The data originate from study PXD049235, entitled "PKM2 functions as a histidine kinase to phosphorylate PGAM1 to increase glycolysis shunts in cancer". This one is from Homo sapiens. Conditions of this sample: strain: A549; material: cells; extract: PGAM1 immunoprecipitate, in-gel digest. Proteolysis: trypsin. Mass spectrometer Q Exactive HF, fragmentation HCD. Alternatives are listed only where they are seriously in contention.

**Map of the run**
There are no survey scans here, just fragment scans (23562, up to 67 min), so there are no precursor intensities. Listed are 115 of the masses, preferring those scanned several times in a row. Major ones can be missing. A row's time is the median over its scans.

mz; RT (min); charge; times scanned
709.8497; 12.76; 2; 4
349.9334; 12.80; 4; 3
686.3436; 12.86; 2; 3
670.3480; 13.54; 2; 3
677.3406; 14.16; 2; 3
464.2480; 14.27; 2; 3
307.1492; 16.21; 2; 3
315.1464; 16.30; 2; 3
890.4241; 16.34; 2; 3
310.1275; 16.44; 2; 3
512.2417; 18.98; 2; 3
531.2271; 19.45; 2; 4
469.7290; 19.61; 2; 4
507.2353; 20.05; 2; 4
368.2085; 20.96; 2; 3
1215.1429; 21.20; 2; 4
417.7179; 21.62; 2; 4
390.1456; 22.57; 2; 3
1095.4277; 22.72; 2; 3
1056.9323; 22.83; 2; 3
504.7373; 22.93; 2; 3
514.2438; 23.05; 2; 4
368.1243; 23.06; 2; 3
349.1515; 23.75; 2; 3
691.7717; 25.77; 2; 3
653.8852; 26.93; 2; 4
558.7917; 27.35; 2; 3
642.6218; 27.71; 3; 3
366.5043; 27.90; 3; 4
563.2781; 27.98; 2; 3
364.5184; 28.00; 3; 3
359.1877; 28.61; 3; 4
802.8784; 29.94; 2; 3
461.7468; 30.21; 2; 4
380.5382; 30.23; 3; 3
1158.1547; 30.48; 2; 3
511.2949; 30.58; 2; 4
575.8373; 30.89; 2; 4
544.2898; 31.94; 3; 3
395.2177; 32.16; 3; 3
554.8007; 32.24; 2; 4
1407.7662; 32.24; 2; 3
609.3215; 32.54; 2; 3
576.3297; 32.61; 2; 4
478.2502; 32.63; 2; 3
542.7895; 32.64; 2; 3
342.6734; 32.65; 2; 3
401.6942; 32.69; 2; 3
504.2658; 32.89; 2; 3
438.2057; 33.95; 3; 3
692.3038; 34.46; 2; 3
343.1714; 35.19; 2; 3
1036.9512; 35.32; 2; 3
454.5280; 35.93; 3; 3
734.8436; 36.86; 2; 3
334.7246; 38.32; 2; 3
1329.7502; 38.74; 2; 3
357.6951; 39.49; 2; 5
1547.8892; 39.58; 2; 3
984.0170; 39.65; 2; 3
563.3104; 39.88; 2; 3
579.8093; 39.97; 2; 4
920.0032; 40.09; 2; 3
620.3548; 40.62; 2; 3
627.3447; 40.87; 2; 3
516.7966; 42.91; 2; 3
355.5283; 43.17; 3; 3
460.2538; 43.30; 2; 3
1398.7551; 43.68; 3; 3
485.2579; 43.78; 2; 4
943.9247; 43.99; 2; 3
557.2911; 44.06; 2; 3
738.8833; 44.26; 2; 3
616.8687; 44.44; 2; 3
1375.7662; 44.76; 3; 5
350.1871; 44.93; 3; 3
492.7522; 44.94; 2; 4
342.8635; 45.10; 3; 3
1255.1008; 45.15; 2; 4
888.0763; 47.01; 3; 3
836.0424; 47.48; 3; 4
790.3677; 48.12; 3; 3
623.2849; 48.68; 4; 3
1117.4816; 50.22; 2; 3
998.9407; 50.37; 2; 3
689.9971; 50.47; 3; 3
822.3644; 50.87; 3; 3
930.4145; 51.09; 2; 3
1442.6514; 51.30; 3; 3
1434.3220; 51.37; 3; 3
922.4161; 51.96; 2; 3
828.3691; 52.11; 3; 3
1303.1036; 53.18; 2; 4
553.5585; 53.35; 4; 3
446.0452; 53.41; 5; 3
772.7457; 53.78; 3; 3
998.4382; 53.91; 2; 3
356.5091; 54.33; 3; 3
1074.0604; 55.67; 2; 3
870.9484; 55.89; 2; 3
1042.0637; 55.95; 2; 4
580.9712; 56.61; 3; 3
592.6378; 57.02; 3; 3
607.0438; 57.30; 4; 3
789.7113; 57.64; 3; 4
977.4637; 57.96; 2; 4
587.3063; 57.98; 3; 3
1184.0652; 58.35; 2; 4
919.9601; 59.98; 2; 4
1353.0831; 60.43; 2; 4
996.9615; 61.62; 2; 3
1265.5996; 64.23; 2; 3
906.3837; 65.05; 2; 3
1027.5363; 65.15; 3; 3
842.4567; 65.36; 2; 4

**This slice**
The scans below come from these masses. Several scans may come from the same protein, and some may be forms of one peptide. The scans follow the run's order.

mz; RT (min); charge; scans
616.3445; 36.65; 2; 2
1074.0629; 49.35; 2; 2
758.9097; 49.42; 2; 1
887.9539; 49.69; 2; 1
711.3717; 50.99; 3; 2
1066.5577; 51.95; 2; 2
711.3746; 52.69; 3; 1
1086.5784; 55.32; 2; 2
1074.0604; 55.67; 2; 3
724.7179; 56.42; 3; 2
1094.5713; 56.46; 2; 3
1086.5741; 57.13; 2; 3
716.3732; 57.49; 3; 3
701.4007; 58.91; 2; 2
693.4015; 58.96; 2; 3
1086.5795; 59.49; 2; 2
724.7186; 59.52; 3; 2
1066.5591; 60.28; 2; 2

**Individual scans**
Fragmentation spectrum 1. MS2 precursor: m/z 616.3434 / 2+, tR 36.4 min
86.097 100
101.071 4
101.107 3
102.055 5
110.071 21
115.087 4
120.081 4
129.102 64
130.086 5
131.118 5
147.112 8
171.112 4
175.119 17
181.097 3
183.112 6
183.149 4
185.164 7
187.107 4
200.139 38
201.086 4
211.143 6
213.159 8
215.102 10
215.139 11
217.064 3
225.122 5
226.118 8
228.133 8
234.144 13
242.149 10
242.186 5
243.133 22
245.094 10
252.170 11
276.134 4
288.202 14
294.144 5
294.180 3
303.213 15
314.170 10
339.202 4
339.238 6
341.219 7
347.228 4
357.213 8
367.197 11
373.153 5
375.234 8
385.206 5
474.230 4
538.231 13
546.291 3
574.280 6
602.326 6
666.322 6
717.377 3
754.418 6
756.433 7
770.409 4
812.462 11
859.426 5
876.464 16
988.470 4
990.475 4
Call: NLKPIKPM[+15.9949]QF (65%)
Protein: Phosphoglycerate mutase 1 (PGAM1, P18669) (or a close relative), if the peptide is right
Annotated peaks: 86.10 -> imm. L/I, 200.14 -> a(2)+, 876.46 -> y(7)+, 538.23 -> y(4)+, 812.46 -> y(7)-CH4SO+, 228.13 -> b(2)+, 339.24 -> internal LKP, 666.32 -> y(5)+, 602.33 -> y(5)-CH4SO+, 373.15 -> internal PM[+15.9949]Q, 859.43 -> y(7)-NH3+, 294.14 -> y(2)+, 474.23 -> y(4)-CH4SO+, 339.20 -> b(3)-NH3+, 101.07 -> imm. Q, 276.13 -> y(2)-H2O+, 120.08 -> imm. F, 101.11 -> imm. K

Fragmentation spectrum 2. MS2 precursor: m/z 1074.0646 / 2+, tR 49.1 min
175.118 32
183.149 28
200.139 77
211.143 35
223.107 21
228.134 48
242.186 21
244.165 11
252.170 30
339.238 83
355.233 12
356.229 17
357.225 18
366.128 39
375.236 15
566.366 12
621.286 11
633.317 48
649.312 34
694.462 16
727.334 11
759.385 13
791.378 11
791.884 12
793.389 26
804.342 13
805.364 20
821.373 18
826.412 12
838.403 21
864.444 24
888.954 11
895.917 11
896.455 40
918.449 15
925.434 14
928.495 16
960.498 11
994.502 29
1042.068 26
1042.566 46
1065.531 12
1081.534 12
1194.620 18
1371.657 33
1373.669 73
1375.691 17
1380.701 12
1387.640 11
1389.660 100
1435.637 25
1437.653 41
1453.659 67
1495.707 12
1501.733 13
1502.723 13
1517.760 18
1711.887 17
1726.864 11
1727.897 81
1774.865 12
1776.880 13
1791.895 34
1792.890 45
Call: NLKPIKP[+15.9949]M[+15.9949]QFLGDEETVR (75%)
Protein: Phosphoglycerate mutase 1 (PGAM1, P18669), if the peptide is right
Annotated peaks: 1389.66 -> y(12)-CH4SO+, 339.24 -> internal LKP, 1727.90 -> y(15)-CH4SO+, 200.14 -> a(2)+, 1453.66 -> y(12)+, 633.32 -> y(5)+, 228.13 -> b(2)+, 1042.57 -> precursor-CH4SO++ 13C, 1792.89 -> y(15)+ 13C, 896.46 -> y(15)++, 1791.90 -> y(15)+, 175.12 -> y(1)+, 1042.07 -> precursor-CH4SO++, 1435.64 -> y(12)-H2O+, 864.44 -> y(15)-CH4SO++, 805.36 -> y(7)+, 357.23 -> y(3)-H2O+, 1517.76 -> y(13)-CH4SO+, 356.23 -> b(3)+, 694.46 -> b(6)+, 928.50 -> y(16)-CH4SO++, 918.45 -> y(8)+, 375.24 -> y(3)+, 759.39 -> y(13)-CH4SO++, 791.88 -> y(13)++ 13C, 1774.87 -> y(15)-NH3+, 566.37 -> b(5)+, 1065.53 -> y(9)+, 355.23 -> internal IKP[+15.9949], 727.33 -> y(12)++, 960.50 -> y(16)++, 791.38 -> y(13)++

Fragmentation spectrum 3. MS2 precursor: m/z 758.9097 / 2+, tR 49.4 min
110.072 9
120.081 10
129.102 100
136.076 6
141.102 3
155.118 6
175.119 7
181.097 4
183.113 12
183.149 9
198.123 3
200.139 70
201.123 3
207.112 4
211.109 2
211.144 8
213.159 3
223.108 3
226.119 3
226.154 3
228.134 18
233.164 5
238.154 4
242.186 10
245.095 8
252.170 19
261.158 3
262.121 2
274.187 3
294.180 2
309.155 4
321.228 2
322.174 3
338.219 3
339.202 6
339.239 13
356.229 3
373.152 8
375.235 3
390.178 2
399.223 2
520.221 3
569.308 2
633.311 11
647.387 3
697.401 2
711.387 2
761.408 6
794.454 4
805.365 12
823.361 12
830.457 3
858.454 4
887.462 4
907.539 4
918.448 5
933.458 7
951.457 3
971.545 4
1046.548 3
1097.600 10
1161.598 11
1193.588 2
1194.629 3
Call: NLKPIKPM[+15.9949]QFLGD (40%)
Protein: Phosphoglycerate mutase 1 (PGAM1, P18669) (or a close relative), if the peptide is right
Annotated peaks: 200.14 -> a(2)+, 228.13 -> b(2)+, 339.24 -> internal LKP, 823.36 -> y(7)+, 1161.60 -> y(10)+, 1097.60 -> y(10)-CH4SO+, 120.08 -> imm. F, 373.15 -> internal PM[+15.9949]Q, 933.46 -> y(8)-H2O+, 339.20 -> b(3)-NH3+, 887.46 -> y(8)-CH4SO+, 356.23 -> b(3)+, 951.46 -> y(8)+, 338.22 -> b(3)-H2O+, 520.22 -> internal PM[+15.9949]QF, 711.39 -> internal PIKPM[+15.9949]Q, 211.11 -> b(2)-NH3+

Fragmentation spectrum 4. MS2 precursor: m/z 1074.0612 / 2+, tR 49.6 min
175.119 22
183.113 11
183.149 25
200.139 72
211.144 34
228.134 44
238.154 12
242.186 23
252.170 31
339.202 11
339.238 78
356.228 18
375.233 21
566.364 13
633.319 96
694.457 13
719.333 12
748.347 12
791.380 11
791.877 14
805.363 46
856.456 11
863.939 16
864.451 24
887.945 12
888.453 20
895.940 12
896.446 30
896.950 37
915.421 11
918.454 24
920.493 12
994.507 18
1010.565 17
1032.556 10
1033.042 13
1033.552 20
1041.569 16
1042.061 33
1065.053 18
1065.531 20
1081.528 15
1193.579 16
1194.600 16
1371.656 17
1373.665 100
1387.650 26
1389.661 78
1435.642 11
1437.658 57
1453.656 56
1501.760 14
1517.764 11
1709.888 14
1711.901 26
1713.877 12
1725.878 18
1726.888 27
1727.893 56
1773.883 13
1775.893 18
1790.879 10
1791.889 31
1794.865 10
Call: NLKPIKP[+15.9949]M[+15.9949]QFLGDEETVR (75%)
Protein: Phosphoglycerate mutase 1 (PGAM1, P18669), if the peptide is right
Annotated peaks: 633.32 -> y(5)+, 1389.66 -> y(12)-CH4SO+, 339.24 -> internal LKP, 200.14 -> a(2)+, 1727.89 -> y(15)-CH4SO+, 1453.66 -> y(12)+, 805.36 -> y(7)+, 228.13 -> b(2)+, 896.95 -> y(15)++ 13C, 1042.06 -> precursor-CH4SO++, 1791.89 -> y(15)+, 896.45 -> y(15)++, 864.45 -> y(15)-CH4SO++, 918.45 -> y(8)+, 175.12 -> y(1)+, 375.23 -> y(3)+, 1065.53 -> y(9)+, 888.45 -> y(15)-NH3++ 13C, 1065.05 -> precursor-H2O++, 356.23 -> b(3)+, 1193.58 -> y(10)+, 791.88 -> y(13)++ 13C, 694.46 -> b(6)+, 566.36 -> b(5)+, 1773.88 -> y(15)-H2O+, 748.35 -> y(6)+, 887.95 -> y(15)-NH3++, 1435.64 -> y(12)-H2O+, 791.38 -> y(13)++, 339.20 -> b(3)-NH3+, 1517.76 -> y(13)-CH4SO+

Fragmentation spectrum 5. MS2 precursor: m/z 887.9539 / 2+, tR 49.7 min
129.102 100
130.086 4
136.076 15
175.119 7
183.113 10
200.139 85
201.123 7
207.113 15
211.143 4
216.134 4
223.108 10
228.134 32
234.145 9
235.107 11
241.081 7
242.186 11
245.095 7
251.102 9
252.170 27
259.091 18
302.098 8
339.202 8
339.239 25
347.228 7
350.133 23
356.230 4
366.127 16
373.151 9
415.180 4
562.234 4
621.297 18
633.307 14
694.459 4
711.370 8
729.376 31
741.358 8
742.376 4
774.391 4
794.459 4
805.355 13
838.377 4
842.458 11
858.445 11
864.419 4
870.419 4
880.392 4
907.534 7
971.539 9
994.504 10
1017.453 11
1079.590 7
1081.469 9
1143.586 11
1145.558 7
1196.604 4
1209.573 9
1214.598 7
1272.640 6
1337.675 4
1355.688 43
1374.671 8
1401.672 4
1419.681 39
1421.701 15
Call: NLKPIKPM[+15.9949]QFLGDEE (55%)
Protein: Phosphoglycerate mutase 1 (PGAM1, P18669) (or a close relative), if the peptide is right
Annotated peaks: 200.14 -> a(2)+, 1355.69 -> y(12)-CH4SO+, 1419.68 -> y(12)+, 228.13 -> b(2)+, 339.24 -> internal LKP, 259.09 -> y(2)-H2O+, 633.31 -> internal PM[+15.9949]QFL, 1017.45 -> y(9)-CH4SO+, 373.15 -> internal PM[+15.9949]Q, 302.10 -> internal GDE, 339.20 -> b(3)-NH3+, 694.46 -> b(6)+, 356.23 -> b(3)+, 774.39 -> y(13)++, 1401.67 -> y(12)-H2O+, 562.23 -> y(5)+, 415.18 -> internal LGDE

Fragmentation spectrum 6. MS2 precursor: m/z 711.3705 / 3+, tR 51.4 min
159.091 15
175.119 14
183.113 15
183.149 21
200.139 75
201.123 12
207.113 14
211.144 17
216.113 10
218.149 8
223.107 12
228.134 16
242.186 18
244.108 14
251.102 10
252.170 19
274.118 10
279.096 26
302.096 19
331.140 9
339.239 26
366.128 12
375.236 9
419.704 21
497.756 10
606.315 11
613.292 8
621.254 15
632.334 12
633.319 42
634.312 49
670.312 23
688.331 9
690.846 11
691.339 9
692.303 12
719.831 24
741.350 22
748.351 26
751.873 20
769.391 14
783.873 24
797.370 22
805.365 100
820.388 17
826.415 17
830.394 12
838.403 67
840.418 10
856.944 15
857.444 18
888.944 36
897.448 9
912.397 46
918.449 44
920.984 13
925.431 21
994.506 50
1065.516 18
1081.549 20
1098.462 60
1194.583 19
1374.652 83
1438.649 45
Call: NLKPIKPM[+15.9949]Q[+0.9840]FLGDEETVR (90%) / NLKPIKP[+15.9949]MQ[+0.9840]FLGDEETVR (5%)
Protein: Phosphoglycerate mutase 1 (PGAM1, P18669)
Annotated peaks for the first candidate: 805.37 -> y(7)+, 1374.65 -> y(12)-CH4SO+, 200.14 -> a(2)+, 1438.65 -> y(12)+, 918.45 -> y(8)+, 633.32 -> y(5)+, 888.94 -> y(15)++, 339.24 -> internal LKP, 748.35 -> y(6)+, 783.87 -> y(13)++, 719.83 -> y(12)++, 751.87 -> y(13)-CH4SO++, 302.10 -> internal GDE, 1194.58 -> y(10)+, 857.44 -> y(15)-CH4SO++ 13C, 1065.52 -> y(9)+, 228.13 -> b(2)+, 856.94 -> y(15)-CH4SO++, 175.12 -> y(1)+, 840.42 -> y(14)++, 375.24 -> y(3)+

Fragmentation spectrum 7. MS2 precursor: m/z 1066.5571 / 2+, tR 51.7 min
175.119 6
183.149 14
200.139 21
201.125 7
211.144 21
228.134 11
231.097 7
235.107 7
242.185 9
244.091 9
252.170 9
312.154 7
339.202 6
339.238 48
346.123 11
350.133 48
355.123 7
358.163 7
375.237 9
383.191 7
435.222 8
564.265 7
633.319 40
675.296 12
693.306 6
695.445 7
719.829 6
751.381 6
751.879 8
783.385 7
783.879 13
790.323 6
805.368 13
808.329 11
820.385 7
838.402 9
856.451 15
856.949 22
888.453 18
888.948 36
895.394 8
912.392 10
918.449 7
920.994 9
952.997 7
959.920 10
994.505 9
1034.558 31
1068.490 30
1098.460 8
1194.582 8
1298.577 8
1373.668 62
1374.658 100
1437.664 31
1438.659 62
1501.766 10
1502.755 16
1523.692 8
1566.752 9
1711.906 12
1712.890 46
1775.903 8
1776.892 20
The same neutral mass as scan 6, at another charge and at about the same time. Shared peaks include scan 6's y(5)+, y(7)+, y(8)+, y(10)+, y(12)+, y(12)++, y(13)++ and y(15)++.
Call: NLKPIKPM[+15.9949]Q[+0.9840]FLGDEETVR (95%)
Protein: Phosphoglycerate mutase 1 (PGAM1, P18669)
Annotated peaks: 1374.66 -> y(12)-CH4SO+, 1438.66 -> y(12)+, 339.24 -> internal LKP, 1712.89 -> y(15)-CH4SO+, 633.32 -> y(5)+, 888.95 -> y(15)++, 1034.56 -> precursor-CH4SO++, 856.95 -> y(15)-CH4SO++, 200.14 -> a(2)+, 1776.89 -> y(15)+, 1502.76 -> y(13)-CH4SO+, 783.88 -> y(13)++, 805.37 -> y(7)+, 228.13 -> b(2)+, 375.24 -> y(3)+, 1566.75 -> y(13)+, 920.99 -> y(16)-CH4SO++, 751.88 -> y(13)-CH4SO++, 1194.58 -> y(10)+, 918.45 -> y(8)+, 953.00 -> y(16)++, 719.83 -> y(12)++, 175.12 -> y(1)+, 339.20 -> b(3)-NH3+

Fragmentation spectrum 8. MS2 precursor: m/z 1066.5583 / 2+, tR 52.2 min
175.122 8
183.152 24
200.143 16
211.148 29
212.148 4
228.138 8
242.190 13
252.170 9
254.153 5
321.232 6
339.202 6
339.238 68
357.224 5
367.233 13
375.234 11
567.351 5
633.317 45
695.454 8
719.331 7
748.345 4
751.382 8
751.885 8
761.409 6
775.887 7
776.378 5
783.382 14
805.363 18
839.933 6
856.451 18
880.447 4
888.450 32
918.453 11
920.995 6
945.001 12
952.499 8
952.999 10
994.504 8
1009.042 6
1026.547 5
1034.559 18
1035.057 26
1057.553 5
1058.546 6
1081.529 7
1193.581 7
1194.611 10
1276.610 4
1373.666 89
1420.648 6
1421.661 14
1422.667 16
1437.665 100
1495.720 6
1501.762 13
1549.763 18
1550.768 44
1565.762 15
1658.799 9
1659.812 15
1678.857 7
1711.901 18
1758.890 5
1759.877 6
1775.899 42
Same precursor as scan 7. A modification may sit on another residue here, which would move the fragments between the two sites. The peaks in common include scan 7's y(1)+, y(3)+, y(5)+, y(7)+ and y(8)+.
Call: N[+0.9840]LKPIKPM[+15.9949]QFLGDEETVR (90%)
Protein: Phosphoglycerate mutase 1 (PGAM1, P18669)
Annotated peaks: 1437.67 -> y(12)+, 1373.67 -> y(12)-CH4SO+, 339.24 -> internal LKP, 633.32 -> y(5)+, 1775.90 -> y(15)+, 888.45 -> y(15)++, 1035.06 -> precursor-CH4SO++ 13C, 1711.90 -> y(15)-CH4SO+, 805.36 -> y(7)+, 856.45 -> y(15)-CH4SO++, 1034.56 -> precursor-CH4SO++, 1565.76 -> y(13)+, 783.38 -> y(13)++, 1501.76 -> y(13)-CH4SO+, 375.23 -> y(3)+, 918.45 -> y(8)+, 953.00 -> y(16)++ 13C, 751.89 -> y(13)-CH4SO++ 13C, 175.12 -> y(1)+, 952.50 -> y(16)++, 695.45 -> b(6)+, 751.38 -> y(13)-CH4SO++, 1678.86 -> y(14)+, 1193.58 -> y(10)+, 719.33 -> y(12)++, 839.93 -> y(14)++, 339.20 -> b(3)-H2O+, 1009.04 -> y(17)++, 1420.65 -> y(12)-NH3+, 1057.55 -> precursor-H2O++, 357.22 -> y(3)-H2O+, 1758.89 -> y(15)-NH3+, 567.35 -> b(5)+, 748.35 -> y(6)+, 1276.61 -> y(11)-CH4SO+

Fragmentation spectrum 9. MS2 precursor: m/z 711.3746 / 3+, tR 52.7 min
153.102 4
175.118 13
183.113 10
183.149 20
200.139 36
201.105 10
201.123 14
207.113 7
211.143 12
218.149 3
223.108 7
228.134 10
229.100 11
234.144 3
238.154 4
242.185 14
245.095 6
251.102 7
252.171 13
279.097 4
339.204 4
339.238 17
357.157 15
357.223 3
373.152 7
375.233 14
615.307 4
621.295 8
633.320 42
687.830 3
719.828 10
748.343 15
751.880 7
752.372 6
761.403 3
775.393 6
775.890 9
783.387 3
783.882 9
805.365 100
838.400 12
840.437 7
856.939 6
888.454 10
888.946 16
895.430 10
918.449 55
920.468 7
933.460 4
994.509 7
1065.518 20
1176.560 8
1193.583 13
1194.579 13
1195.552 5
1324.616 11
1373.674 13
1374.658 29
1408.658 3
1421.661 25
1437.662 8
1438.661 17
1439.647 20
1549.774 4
Call: NLKPIKPM[+15.9949]Q[+0.9840]FLGDEETVR (45%) / NLKPIKPM[+15.9949]QFLGDEETVR via the M+1 peak (45%)
Protein: Phosphoglycerate mutase 1 (PGAM1, P18669)
Annotated peaks for the first candidate: 805.37 -> y(7)+, 918.45 -> y(8)+, 633.32 -> y(5)+, 200.14 -> a(2)+, 1374.66 -> y(12)-CH4SO+, 1065.52 -> y(9)+, 183.15 -> internal PI-CO, 1438.66 -> y(12)+, 339.24 -> internal LKP, 888.95 -> y(15)++, 748.34 -> y(6)+, 201.12 -> internal TV, 375.23 -> y(3)+, 242.19 -> internal LK, 175.12 -> y(1)+, 211.14 -> internal PI, 183.11 -> internal TV-H2O, 228.13 -> b(2)+, 719.83 -> y(12)++, 783.88 -> y(13)++, 1176.56 -> y(10)-H2O+, 751.88 -> y(13)-CH4SO++, 245.10 -> internal PM[+15.9949], 856.94 -> y(15)-CH4SO++, 339.20 -> b(3)-NH3+, 615.31 -> y(5)-H2O+, 687.83 -> y(12)-CH4SO++, 357.22 -> y(3)-H2O+

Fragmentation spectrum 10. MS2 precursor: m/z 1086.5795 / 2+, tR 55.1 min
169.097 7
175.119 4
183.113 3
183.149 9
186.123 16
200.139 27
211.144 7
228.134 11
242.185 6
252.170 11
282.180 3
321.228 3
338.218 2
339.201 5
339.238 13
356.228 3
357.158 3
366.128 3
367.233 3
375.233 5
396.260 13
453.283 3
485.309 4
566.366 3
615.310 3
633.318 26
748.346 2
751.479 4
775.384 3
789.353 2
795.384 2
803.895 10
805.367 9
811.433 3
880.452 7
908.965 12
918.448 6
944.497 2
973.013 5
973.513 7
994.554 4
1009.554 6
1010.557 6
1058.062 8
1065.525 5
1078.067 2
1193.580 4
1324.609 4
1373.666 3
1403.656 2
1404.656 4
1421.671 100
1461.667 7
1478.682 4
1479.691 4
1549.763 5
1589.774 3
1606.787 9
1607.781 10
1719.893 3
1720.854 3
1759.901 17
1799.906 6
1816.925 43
Relative to scan 8, the neutral mass is about 40.04 Da heavier. Shared peaks include scan 8's y(1)+, y(3)+, y(5)+, y(6)+, y(7)+, y(8)+ and y(10)+.
Call: NLKPIK[+57.0215]PMQFLGDEETVR (90%)
Protein: Phosphoglycerate mutase 1 (PGAM1, P18669)
Annotated peaks: 1421.67 -> y(12)+, 1816.93 -> y(15)+, 200.14 -> a(2)+, 633.32 -> y(5)+, 396.26 -> internal PIK[+57.0215], 339.24 -> internal LKP, 908.97 -> y(15)++, 228.13 -> b(2)+, 1607.78 -> y(13)+ 13C, 803.90 -> y(13)++, 1606.79 -> y(13)+, 805.37 -> y(7)+, 183.15 -> internal PI-CO, 211.14 -> internal PI, 973.51 -> y(16)++ 13C, 918.45 -> y(8)+, 242.19 -> internal LK, 1799.91 -> y(15)-NH3+, 339.20 -> b(3)-NH3+, 973.01 -> y(16)++, 375.23 -> y(3)+, 1065.53 -> y(9)+, 1404.66 -> y(12)-NH3+, 1324.61 -> y(11)+, 751.48 -> b(6)+, 175.12 -> y(1)+, 1193.58 -> y(10)+, 357.16 -> internal PMQ, 356.23 -> b(3)+, 566.37 -> b(5)+, 615.31 -> y(5)-H2O+, 1589.77 -> y(13)-NH3+, 453.28 -> b(4)+, 338.22 -> b(3)-H2O+, 795.38 -> y(13)-NH3++, 1078.07 -> precursor-NH3++, 1403.66 -> y(12)-H2O+, 748.35 -> y(6)+

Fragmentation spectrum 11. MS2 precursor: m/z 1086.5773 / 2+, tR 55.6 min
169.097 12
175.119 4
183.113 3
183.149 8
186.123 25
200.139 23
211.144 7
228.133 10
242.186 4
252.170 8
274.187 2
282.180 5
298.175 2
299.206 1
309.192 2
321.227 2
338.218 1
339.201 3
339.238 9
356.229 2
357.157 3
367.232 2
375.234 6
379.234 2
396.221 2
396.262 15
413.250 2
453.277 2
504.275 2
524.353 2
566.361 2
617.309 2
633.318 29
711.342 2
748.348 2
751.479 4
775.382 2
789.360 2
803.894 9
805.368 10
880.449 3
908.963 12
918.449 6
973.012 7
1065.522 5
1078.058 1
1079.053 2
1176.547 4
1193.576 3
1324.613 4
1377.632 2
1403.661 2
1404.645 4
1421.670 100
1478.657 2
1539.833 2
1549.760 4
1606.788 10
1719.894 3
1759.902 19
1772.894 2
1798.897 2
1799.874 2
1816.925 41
Same precursor as scan 10. Shared peaks include scan 10's y(10)+, y(11)+, y(12)+, y(13)+, y(13)++, y(15)+, y(15)++ and y(16)++.
Call: NLKPIK[+57.0215]PMQFLGDEETVR (90%)
Protein: Phosphoglycerate mutase 1 (PGAM1, P18669)
Annotated peaks: 1421.67 -> y(12)+, 1816.93 -> y(15)+, 633.32 -> y(5)+, 200.14 -> a(2)+, 396.26 -> internal PIK[+57.0215], 908.96 -> y(15)++, 1606.79 -> y(13)+, 228.13 -> b(2)+, 805.37 -> y(7)+, 803.89 -> y(13)++, 339.24 -> internal LKP, 183.15 -> internal PI-CO, 973.01 -> y(16)++, 211.14 -> internal PI, 375.23 -> y(3)+, 918.45 -> y(8)+, 1065.52 -> y(9)+, 1176.55 -> y(10)-NH3+, 751.48 -> b(6)+, 1324.61 -> y(11)+, 1404.65 -> y(12)-NH3+, 242.19 -> internal LK, 175.12 -> y(1)+, 1193.58 -> y(10)+, 339.20 -> b(3)-NH3+, 357.16 -> internal PMQ, 1403.66 -> y(12)-H2O+, 356.23 -> b(3)+, 566.36 -> b(5)+, 453.28 -> b(4)+, 748.35 -> y(6)+, 524.35 -> internal KPIK[+57.0215], 711.34 -> y(12)++, 1539.83 -> b(13)+, 274.19 -> y(2)+, 504.28 -> y(4)+, 1798.90 -> y(15)-H2O+, 617.31 -> internal PMQFL, 299.21 -> internal IK[+57.0215], 338.22 -> b(3)-H2O+, 1078.06 -> precursor-NH3++

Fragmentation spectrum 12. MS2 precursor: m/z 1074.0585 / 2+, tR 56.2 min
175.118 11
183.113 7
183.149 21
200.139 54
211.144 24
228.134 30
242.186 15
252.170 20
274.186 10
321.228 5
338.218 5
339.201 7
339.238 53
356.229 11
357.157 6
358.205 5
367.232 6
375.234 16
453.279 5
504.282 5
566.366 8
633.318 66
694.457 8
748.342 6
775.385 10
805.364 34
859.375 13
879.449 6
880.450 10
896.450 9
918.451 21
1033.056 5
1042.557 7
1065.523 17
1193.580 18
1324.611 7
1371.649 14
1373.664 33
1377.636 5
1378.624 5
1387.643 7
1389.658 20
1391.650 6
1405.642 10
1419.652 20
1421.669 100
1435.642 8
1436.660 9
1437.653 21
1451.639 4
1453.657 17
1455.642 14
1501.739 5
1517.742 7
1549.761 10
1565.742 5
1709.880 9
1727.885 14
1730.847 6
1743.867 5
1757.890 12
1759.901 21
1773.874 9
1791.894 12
Relative to scan 11, the neutral mass is about 25.04 Da lighter. The peaks in common include scan 11's y(3)+, y(4)+, y(5)+, y(6)+, y(7)+, y(8)+, y(9)+ and y(10)+. Shifted by that mass, divided by the ion's charge: that scan's y(15)+ to 1791.89, y(15)++ to 896.45.
Call: NLKPIKPM[+31.9898]QFLGDEETVR (55%)
Protein: Phosphoglycerate mutase 1 (PGAM1, P18669), if the peptide is right
Annotated peaks: 633.32 -> y(5)+, 200.14 -> a(2)+, 339.24 -> internal LKP, 805.36 -> y(7)+, 228.13 -> b(2)+, 211.14 -> internal PI, 183.15 -> internal PI-CO, 918.45 -> y(8)+, 1193.58 -> y(10)+, 1065.52 -> y(9)+, 1453.66 -> y(12)+, 375.23 -> y(3)+, 242.19 -> internal LK, 1791.89 -> y(15)+, 175.12 -> y(1)+, 356.23 -> b(3)+, 274.19 -> y(2)+, 896.45 -> y(15)++, 1773.87 -> y(15)-H2O+, 1435.64 -> y(12)-H2O+, 694.46 -> b(6)+, 566.37 -> b(5)+, 339.20 -> b(3)-NH3+, 748.34 -> y(6)+, 338.22 -> b(3)-H2O+, 504.28 -> y(4)+, 358.21 -> y(3)-NH3+, 453.28 -> b(4)+

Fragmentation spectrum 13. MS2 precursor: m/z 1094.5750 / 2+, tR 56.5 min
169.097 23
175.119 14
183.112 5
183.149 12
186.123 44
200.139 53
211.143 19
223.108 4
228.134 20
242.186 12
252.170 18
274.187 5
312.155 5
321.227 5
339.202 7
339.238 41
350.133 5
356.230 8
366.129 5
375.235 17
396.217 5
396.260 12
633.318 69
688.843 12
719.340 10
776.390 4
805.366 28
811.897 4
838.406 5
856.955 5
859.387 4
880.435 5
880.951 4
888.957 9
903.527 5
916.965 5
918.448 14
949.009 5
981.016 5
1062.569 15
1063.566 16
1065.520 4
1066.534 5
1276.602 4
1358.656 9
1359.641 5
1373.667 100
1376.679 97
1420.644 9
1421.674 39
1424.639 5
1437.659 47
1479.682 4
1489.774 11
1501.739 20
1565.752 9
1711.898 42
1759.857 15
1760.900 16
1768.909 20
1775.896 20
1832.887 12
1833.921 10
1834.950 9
Call: unknown

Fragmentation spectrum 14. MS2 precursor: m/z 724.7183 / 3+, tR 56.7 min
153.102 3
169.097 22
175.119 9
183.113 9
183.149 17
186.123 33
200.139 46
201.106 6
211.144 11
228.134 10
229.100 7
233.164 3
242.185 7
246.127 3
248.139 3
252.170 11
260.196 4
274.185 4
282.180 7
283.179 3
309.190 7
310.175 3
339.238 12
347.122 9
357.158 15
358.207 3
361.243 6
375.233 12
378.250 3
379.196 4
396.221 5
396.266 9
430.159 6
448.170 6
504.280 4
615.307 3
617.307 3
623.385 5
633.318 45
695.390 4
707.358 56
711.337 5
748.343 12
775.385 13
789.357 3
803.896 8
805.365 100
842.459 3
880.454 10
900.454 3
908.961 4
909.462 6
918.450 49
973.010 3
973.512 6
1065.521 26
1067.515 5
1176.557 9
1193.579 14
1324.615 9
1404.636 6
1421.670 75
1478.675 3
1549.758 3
The same neutral mass as scan 11, at another charge. A modification may sit on another residue here, which would move the fragments between the two sites. Recurring here: that scan's y(7)+, y(8)+, y(9)+, y(10)+, y(11)+, y(12)+, y(12)++ and y(16)++.
Call: NLK[+57.0215]PIKPMQFLGDEETVR (75%)
Protein: Phosphoglycerate mutase 1 (PGAM1, P18669), if the peptide is right
Annotated peaks: 805.37 -> y(7)+, 1421.67 -> y(12)+, 918.45 -> y(8)+, 200.14 -> a(2)+, 633.32 -> y(5)+, 1065.52 -> y(9)+, 183.15 -> internal PI-CO, 357.16 -> internal PMQ, 1193.58 -> y(10)+, 775.39 -> y(13)++, 375.23 -> y(3)+, 339.24 -> internal PIK, 748.34 -> y(6)+, 211.14 -> internal PI, 228.13 -> b(2)+, 880.45 -> y(15)++, 175.12 -> y(1)+, 1324.62 -> y(11)+, 1176.56 -> y(10)-NH3+, 229.10 -> internal PM, 242.19 -> internal IK, 201.11 -> internal PM-CO, 973.51 -> y(16)++ 13C, 1404.64 -> y(12)-NH3+, 623.39 -> b(5)+, 711.34 -> y(12)++, 396.22 -> b(3)-NH3+, 695.39 -> internal PIKPMQ, 504.28 -> y(4)+, 274.19 -> y(2)+, 615.31 -> y(5)-H2O+, 973.01 -> y(16)++, 1549.76 -> y(13)+, 358.21 -> y(3)-NH3+, 617.31 -> internal PMQFL

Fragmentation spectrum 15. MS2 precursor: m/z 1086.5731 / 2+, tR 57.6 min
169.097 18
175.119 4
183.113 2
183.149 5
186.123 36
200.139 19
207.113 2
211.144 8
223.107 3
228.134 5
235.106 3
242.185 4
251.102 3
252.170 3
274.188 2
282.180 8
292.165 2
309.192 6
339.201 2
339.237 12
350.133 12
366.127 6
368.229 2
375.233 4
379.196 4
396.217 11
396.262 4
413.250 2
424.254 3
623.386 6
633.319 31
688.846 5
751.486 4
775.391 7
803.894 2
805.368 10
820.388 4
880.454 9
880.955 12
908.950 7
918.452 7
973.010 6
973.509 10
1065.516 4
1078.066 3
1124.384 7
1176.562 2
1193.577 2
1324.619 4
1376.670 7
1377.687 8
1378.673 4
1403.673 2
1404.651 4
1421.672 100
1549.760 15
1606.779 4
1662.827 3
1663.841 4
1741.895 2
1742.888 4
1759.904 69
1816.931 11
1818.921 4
The same precursor as scan 11, but 2 min later. A modification may sit on another residue here, which would move the fragments between the two sites. Recurring here: that scan's y(5)+, y(7)+, y(8)+, y(9)+, y(10)+, y(11)+, y(12)+ and y(16)++.
Call: NLK[+57.0215]PIKPMQFLGDEETVR (90%)
Protein: Phosphoglycerate mutase 1 (PGAM1, P18669)
Annotated peaks: 1421.67 -> y(12)+, 1759.90 -> y(15)+, 633.32 -> y(5)+, 200.14 -> a(2)+, 1549.76 -> y(13)+, 339.24 -> internal PIK, 880.96 -> y(15)++ 13C, 973.51 -> y(16)++ 13C, 805.37 -> y(7)+, 880.45 -> y(15)++, 211.14 -> internal PI, 775.39 -> y(13)++, 918.45 -> y(8)+, 973.01 -> y(16)++, 623.39 -> b(5)+, 183.15 -> internal PI-CO, 228.13 -> b(2)+, 396.26 -> internal LK[+57.0215]P, 242.19 -> internal IK, 1324.62 -> y(11)+, 1065.52 -> y(9)+, 175.12 -> y(1)+, 375.23 -> y(3)+, 1404.65 -> y(12)-NH3+, 1742.89 -> y(15)-NH3+, 751.49 -> b(6)+, 1078.07 -> precursor-NH3++, 1193.58 -> y(10)+, 1403.67 -> y(12)-H2O+, 413.25 -> b(3)+, 274.19 -> y(2)+, 1741.90 -> y(15)-H2O+

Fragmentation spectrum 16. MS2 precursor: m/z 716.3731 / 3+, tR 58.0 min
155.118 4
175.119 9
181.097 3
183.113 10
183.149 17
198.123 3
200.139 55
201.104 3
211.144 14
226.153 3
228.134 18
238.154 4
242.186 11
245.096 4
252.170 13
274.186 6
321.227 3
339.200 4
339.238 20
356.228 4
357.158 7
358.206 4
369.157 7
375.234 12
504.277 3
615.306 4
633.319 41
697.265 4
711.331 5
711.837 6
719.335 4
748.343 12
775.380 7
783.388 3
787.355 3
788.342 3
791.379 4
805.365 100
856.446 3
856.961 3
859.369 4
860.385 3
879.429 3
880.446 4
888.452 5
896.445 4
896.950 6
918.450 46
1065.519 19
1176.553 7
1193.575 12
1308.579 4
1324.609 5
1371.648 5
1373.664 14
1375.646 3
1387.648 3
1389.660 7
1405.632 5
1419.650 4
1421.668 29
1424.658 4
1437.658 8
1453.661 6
Call: no confident match

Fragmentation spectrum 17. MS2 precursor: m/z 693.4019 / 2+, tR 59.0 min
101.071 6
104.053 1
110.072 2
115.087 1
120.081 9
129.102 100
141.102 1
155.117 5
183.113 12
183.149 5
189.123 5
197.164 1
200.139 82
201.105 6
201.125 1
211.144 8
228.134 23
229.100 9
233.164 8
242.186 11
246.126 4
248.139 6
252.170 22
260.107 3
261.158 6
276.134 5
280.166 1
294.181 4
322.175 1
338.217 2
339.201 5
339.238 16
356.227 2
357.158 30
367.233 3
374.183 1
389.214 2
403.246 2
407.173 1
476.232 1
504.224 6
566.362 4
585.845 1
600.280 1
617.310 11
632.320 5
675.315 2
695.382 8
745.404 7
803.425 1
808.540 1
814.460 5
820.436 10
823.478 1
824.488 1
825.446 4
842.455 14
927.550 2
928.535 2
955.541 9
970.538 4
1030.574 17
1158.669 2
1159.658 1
Compared with scan 11, this peptide measures about 786.35 Da lighter. Shared peaks include that scan's b(2)+, b(3)+ and b(5)+. Moved by the same mass: that scan's y(13)+ to 820.44 (y(7)+ here), y(15)+ to 1030.57 (y(9)+ here).
Call: NLKPIKPMQFLG (50%)
Protein: Phosphoglycerate mutase 1 (PGAM1, P18669) (or a close relative), if the peptide is right
Annotated peaks: 200.14 -> a(2)+, 357.16 -> internal PMQ, 228.13 -> b(2)+, 1030.57 -> y(9)+, 339.24 -> internal LKP, 617.31 -> internal PMQFL, 820.44 -> y(7)+, 120.08 -> imm. F, 101.07 -> imm. Q, 504.22 -> internal PMQF, 189.12 -> y(2)+, 339.20 -> b(3)-NH3+, 566.36 -> b(5)+, 356.23 -> b(3)+, 1158.67 -> y(10)+, 338.22 -> b(3)-H2O+, 675.32 -> y(6)-NH3+, 407.17 -> internal MQF, 104.05 -> imm. M

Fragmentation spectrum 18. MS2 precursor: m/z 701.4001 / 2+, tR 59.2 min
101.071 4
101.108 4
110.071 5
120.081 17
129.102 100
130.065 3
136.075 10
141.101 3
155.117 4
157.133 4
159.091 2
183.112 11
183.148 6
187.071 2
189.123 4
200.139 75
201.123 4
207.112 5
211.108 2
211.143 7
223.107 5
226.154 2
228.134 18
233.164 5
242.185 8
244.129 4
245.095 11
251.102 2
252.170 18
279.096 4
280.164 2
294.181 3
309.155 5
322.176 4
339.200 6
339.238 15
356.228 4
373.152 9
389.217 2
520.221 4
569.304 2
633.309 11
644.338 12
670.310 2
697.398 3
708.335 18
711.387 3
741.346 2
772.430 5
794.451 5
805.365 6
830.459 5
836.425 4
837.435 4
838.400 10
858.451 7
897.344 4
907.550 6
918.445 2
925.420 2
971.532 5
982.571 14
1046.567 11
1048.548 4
Against scan 7, this peptide measures about 730.31 Da lighter. The peaks in common include scan 7's b(2)+. Moved by the same mass: that scan's y(12)+ to 708.34 (y(6)+ here), y(13)+ to 836.43 (y(7)+ here), y(15)+ to 1046.57 (y(9)+ here).
Call: NLKPIKPM[+15.9949]QFLG (50%)
Protein: Phosphoglycerate mutase 1 (PGAM1, P18669) (or a close relative), if the peptide is right
Annotated peaks: 200.14 -> a(2)+, 708.34 -> y(6)+, 228.13 -> b(2)+, 120.08 -> imm. F, 339.24 -> internal LKP, 982.57 -> y(9)-CH4SO+, 644.34 -> y(6)-CH4SO+, 1046.57 -> y(9)+, 373.15 -> internal PM[+15.9949]Q, 339.20 -> b(3)-NH3+, 772.43 -> y(7)-CH4SO+, 520.22 -> internal PM[+15.9949]QF, 101.07 -> imm. Q, 356.23 -> b(3)+, 837.44 -> y(7)+ 13C, 836.43 -> y(7)+, 101.11 -> imm. K, 189.12 -> y(2)+, 711.39 -> internal PIKPM[+15.9949]Q, 211.11 -> b(2)-NH3+, 389.22 -> internal QFL

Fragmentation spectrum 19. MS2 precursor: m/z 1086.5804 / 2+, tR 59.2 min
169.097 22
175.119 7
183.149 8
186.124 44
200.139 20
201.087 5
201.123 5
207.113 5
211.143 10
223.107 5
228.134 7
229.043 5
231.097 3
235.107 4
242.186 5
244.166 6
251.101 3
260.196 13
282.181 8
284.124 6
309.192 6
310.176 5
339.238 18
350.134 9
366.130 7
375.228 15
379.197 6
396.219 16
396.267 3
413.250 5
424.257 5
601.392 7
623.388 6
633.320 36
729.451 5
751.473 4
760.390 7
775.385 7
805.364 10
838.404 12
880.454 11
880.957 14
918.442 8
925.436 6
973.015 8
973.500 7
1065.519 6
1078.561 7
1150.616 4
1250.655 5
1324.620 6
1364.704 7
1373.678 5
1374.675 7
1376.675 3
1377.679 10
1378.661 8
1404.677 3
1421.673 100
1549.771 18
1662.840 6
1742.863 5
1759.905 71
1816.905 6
Same precursor as scan 10, but 4 min later. A modification may sit on another residue here, which would move the fragments between the two sites. The peaks in common include scan 10's y(1)+, y(5)+, y(7)+, y(8)+, y(9)+, y(11)+, y(12)+ and y(16)++.
Call: NLK[+57.0215]PIKPMQFLGDEETVR (90%)
Protein: Phosphoglycerate mutase 1 (PGAM1, P18669)
Annotated peaks: 1421.67 -> y(12)+, 1759.91 -> y(15)+, 633.32 -> y(5)+, 200.14 -> a(2)+, 1549.77 -> y(13)+, 339.24 -> internal PIK, 396.22 -> b(3)-NH3+, 880.96 -> y(15)++ 13C, 880.45 -> y(15)++, 805.36 -> y(7)+, 211.14 -> internal PI, 973.02 -> y(16)++, 183.15 -> internal PI-CO, 918.44 -> y(8)+, 775.39 -> y(13)++, 175.12 -> y(1)+, 228.13 -> b(2)+, 1065.52 -> y(9)+, 623.39 -> b(5)+, 1662.84 -> y(14)+, 1324.62 -> y(11)+, 413.25 -> b(3)+, 1742.86 -> y(15)-NH3+, 201.12 -> internal TV, 242.19 -> internal IK, 751.47 -> b(6)+, 231.10 -> internal ET

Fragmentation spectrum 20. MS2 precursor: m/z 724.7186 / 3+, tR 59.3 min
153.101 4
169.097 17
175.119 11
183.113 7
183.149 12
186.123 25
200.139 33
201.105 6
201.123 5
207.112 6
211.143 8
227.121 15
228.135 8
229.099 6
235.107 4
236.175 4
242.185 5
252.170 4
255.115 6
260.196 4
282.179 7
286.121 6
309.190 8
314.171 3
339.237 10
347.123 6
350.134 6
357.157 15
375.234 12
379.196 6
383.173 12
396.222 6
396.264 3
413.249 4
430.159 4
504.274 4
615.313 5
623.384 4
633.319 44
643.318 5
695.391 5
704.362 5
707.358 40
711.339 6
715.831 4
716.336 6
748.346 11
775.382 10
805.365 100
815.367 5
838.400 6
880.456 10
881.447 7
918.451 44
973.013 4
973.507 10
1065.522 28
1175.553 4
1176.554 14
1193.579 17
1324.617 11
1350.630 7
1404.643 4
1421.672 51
Same neutral mass as scan 15, at another charge, but 2 min later. The peaks in common include scan 15's y(8)+, y(9)+, y(10)+, y(11)+, y(12)+, y(13)++, y(15)++ and y(16)++.
Call: NLK[+57.0215]PIKPMQFLGDEETVR (90%)
Protein: Phosphoglycerate mutase 1 (PGAM1, P18669)
Annotated peaks: 805.37 -> y(7)+, 1421.67 -> y(12)+, 918.45 -> y(8)+, 633.32 -> y(5)+, 200.14 -> a(2)+, 1065.52 -> y(9)+, 1193.58 -> y(10)+, 357.16 -> internal PMQ, 1176.55 -> y(10)-NH3+, 375.23 -> y(3)+, 183.15 -> internal PI-CO, 175.12 -> y(1)+, 748.35 -> y(6)+, 1324.62 -> y(11)+, 339.24 -> internal PIK, 880.46 -> y(15)++, 775.38 -> y(13)++, 228.14 -> b(2)+, 211.14 -> internal PI, 183.11 -> internal TV-H2O, 201.11 -> internal PM-CO, 396.22 -> b(3)-NH3+, 229.10 -> internal PM, 711.34 -> y(12)++, 615.31 -> y(5)-H2O+, 695.39 -> internal PIKPMQ, 242.19 -> internal IK, 201.12 -> internal TV, 973.01 -> y(16)++, 413.25 -> b(3)+, 504.27 -> y(4)+, 1404.64 -> y(12)-NH3+, 623.38 -> b(5)+

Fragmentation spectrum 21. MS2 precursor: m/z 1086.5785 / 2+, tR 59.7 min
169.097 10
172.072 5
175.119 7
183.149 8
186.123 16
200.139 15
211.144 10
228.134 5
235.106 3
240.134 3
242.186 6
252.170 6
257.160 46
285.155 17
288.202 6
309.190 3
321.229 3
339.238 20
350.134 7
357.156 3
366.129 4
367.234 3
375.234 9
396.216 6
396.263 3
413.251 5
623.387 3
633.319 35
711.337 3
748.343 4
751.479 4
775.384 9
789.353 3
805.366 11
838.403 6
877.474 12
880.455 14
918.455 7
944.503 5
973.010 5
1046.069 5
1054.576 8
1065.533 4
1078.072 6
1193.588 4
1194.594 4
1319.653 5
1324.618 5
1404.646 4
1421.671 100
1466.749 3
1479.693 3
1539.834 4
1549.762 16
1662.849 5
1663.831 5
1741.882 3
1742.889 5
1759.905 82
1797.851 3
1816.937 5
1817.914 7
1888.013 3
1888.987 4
The same precursor as scan 10, but 5 min later. A modification may sit on another residue here, which would move the fragments between the two sites. The peaks in common include scan 10's y(5)+, y(6)+, y(7)+, y(8)+, y(9)+, y(10)+, y(11)+ and y(12)+.
Call: [+57.0215]-NLKPIKPMQFLGDEETVR (85%)
Protein: Phosphoglycerate mutase 1 (PGAM1, P18669)
Annotated peaks: 1421.67 -> y(12)+, 1759.91 -> y(15)+, 257.16 -> a(2)+, 633.32 -> y(5)+, 339.24 -> internal LKP, 285.16 -> b(2)+, 1549.76 -> y(13)+, 880.46 -> y(15)++, 805.37 -> y(7)+, 211.14 -> internal PI, 375.23 -> y(3)+, 775.38 -> y(13)++, 183.15 -> internal PI-CO, 175.12 -> y(1)+, 918.46 -> y(8)+, 242.19 -> internal LK, 1078.07 -> precursor-NH3++, 944.50 -> y(16)++, 1662.85 -> y(14)+, 413.25 -> b(3)+, 1742.89 -> y(15)-NH3+, 172.07 -> b(1)+, 1324.62 -> y(11)+, 1065.53 -> y(9)+, 1539.83 -> b(13)+, 1194.59 -> y(10)+ 13C, 748.34 -> y(6)+, 1404.65 -> y(12)-NH3+, 751.48 -> b(6)+, 1193.59 -> y(10)+, 357.16 -> internal PMQ, 711.34 -> y(12)++, 623.39 -> b(5)+, 1888.01 -> y(16)+, 1741.88 -> y(15)-H2O+

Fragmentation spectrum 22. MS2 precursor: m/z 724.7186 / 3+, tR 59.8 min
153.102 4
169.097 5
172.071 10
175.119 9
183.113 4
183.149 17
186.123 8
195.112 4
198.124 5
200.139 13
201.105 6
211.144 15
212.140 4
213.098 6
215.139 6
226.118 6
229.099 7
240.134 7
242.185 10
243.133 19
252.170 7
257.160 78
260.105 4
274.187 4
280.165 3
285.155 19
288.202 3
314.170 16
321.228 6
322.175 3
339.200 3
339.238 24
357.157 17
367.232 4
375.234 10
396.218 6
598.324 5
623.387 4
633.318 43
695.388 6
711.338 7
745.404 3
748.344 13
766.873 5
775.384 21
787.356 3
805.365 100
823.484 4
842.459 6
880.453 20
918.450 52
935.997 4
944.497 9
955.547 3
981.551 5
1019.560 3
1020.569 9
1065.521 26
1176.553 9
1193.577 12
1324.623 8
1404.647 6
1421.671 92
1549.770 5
The same precursor as scan 20. A modification may sit on another residue here, which would move the fragments between the two sites. Shared peaks include scan 20's y(8)+, y(9)+, y(10)+, y(11)+, y(12)+, y(12)++, y(13)++ and y(15)++.
Call: [+57.0215]-NLKPIKPMQFLGDEETVR (90%)
Protein: Phosphoglycerate mutase 1 (PGAM1, P18669)
Annotated peaks: 805.37 -> y(7)+, 1421.67 -> y(12)+, 257.16 -> a(2)+, 918.45 -> y(8)+, 633.32 -> y(5)+, 1065.52 -> y(9)+, 339.24 -> internal LKP, 775.38 -> y(13)++, 880.45 -> y(15)++, 285.16 -> b(2)+, 357.16 -> internal PMQ, 183.15 -> internal PI-CO, 211.14 -> internal PI, 748.34 -> y(6)+, 1193.58 -> y(10)+, 375.23 -> y(3)+, 242.19 -> internal LK, 172.07 -> b(1)+, 175.12 -> y(1)+, 1176.55 -> y(10)-NH3+, 944.50 -> y(16)++, 1324.62 -> y(11)+, 229.10 -> internal PM, 711.34 -> y(12)++, 1404.65 -> y(12)-NH3+, 201.11 -> internal PM-CO, 695.39 -> internal PIKPMQ, 766.87 -> y(13)-NH3++, 198.12 -> b(3)-H2O++, 1549.77 -> y(13)+, 623.39 -> b(5)+, 260.11 -> internal MQ, 274.19 -> y(2)+, 936.00 -> y(16)-NH3++, 787.36 -> y(7)-H2O+

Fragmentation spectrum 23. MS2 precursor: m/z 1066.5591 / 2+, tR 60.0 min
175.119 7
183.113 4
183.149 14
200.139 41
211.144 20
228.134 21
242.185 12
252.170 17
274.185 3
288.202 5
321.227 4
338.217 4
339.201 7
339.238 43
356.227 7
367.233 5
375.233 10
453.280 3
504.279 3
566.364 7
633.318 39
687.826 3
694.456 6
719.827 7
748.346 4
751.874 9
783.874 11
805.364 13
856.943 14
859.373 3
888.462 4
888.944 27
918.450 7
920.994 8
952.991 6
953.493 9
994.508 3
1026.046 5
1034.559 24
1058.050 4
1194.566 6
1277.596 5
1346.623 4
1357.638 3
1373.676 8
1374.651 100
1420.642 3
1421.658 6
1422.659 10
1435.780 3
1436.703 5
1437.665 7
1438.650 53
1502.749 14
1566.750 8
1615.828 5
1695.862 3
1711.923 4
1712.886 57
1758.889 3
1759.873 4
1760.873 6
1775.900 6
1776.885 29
Same precursor as scan 8, but 8 min later. A modification may sit on another residue here, which would move the fragments between the two sites. The peaks in common include scan 8's y(1)+, y(3)+, y(5)+, y(6)+, y(7)+ and y(8)+.
Call: NLKPIKPM[+15.9949]Q[+0.9840]FLGDEETVR (95%)
Protein: Phosphoglycerate mutase 1 (PGAM1, P18669)
Annotated peaks: 1374.65 -> y(12)-CH4SO+, 1712.89 -> y(15)-CH4SO+, 1438.65 -> y(12)+, 339.24 -> internal LKP, 200.14 -> a(2)+, 633.32 -> y(5)+, 1776.89 -> y(15)+, 888.94 -> y(15)++, 1034.56 -> precursor-CH4SO++, 228.13 -> b(2)+, 211.14 -> internal PI, 1502.75 -> y(13)-CH4SO+, 856.94 -> y(15)-CH4SO++, 183.15 -> internal PI-CO, 805.36 -> y(7)+, 242.19 -> internal LK, 783.87 -> y(13)++, 375.23 -> y(3)+, 953.49 -> y(16)++ 13C, 751.87 -> y(13)-CH4SO++, 920.99 -> y(16)-CH4SO++, 1566.75 -> y(13)+, 719.83 -> y(12)++, 356.23 -> b(3)+, 918.45 -> y(8)+, 175.12 -> y(1)+, 566.36 -> b(5)+, 339.20 -> b(3)-NH3+, 694.46 -> b(6)+, 1194.57 -> y(10)+, 952.99 -> y(16)++, 1277.60 -> y(11)-CH4SO+, 1615.83 -> y(14)-CH4SO+, 338.22 -> b(3)-H2O+, 748.35 -> y(6)+, 504.28 -> y(4)+, 453.28 -> b(4)+, 1420.64 -> y(12)-H2O+, 687.83 -> y(12)-CH4SO++, 274.19 -> y(2)+

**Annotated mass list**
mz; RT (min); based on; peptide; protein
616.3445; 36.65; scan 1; NLKPIKPM[+15.9949]QF (uncertain); PGAM1 (or a close relative), if the peptide is right
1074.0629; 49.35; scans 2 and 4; NLKPIKP[+15.9949]M[+15.9949]QFLGDEETVR (uncertain); PGAM1, if the peptide is right
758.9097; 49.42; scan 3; NLKPIKPM[+15.9949]QFLGD (only a guess); PGAM1 (or a close relative), if the peptide is right
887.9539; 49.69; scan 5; NLKPIKPM[+15.9949]QFLGDEE (uncertain); PGAM1 (or a close relative), if the peptide is right
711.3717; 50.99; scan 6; NLKPIKPM[+15.9949]Q[+0.9840]FLGDEETVR (site uncertain); PGAM1
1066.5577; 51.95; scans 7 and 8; NLKPIKPM[+15.9949]Q[+0.9840]FLGDEETVR; PGAM1
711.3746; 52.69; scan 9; NLKPIKPM[+15.9949]Q[+0.9840]FLGDEETVR (uncertain); PGAM1
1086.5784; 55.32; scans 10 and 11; NLKPIK[+57.0215]PMQFLGDEETVR; PGAM1
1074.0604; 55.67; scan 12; NLKPIKPM[+31.9898]QFLGDEETVR (uncertain); PGAM1, if the peptide is right
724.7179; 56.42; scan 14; NLK[+57.0215]PIKPMQFLGDEETVR (uncertain); PGAM1, if the peptide is right
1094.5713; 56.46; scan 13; not assigned; -
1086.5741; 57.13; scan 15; NLK[+57.0215]PIKPMQFLGDEETVR; PGAM1
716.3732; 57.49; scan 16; not assigned; -
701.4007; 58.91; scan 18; NLKPIKPM[+15.9949]QFLG (uncertain); PGAM1 (or a close relative), if the peptide is right
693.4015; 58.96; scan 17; NLKPIKPMQFLG (uncertain); PGAM1 (or a close relative), if the peptide is right
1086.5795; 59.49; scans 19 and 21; NLK[+57.0215]PIKPMQFLGDEETVR; PGAM1
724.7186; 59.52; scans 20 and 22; NLK[+57.0215]PIKPMQFLGDEETVR; PGAM1
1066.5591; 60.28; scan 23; NLKPIKPM[+15.9949]Q[+0.9840]FLGDEETVR; PGAM1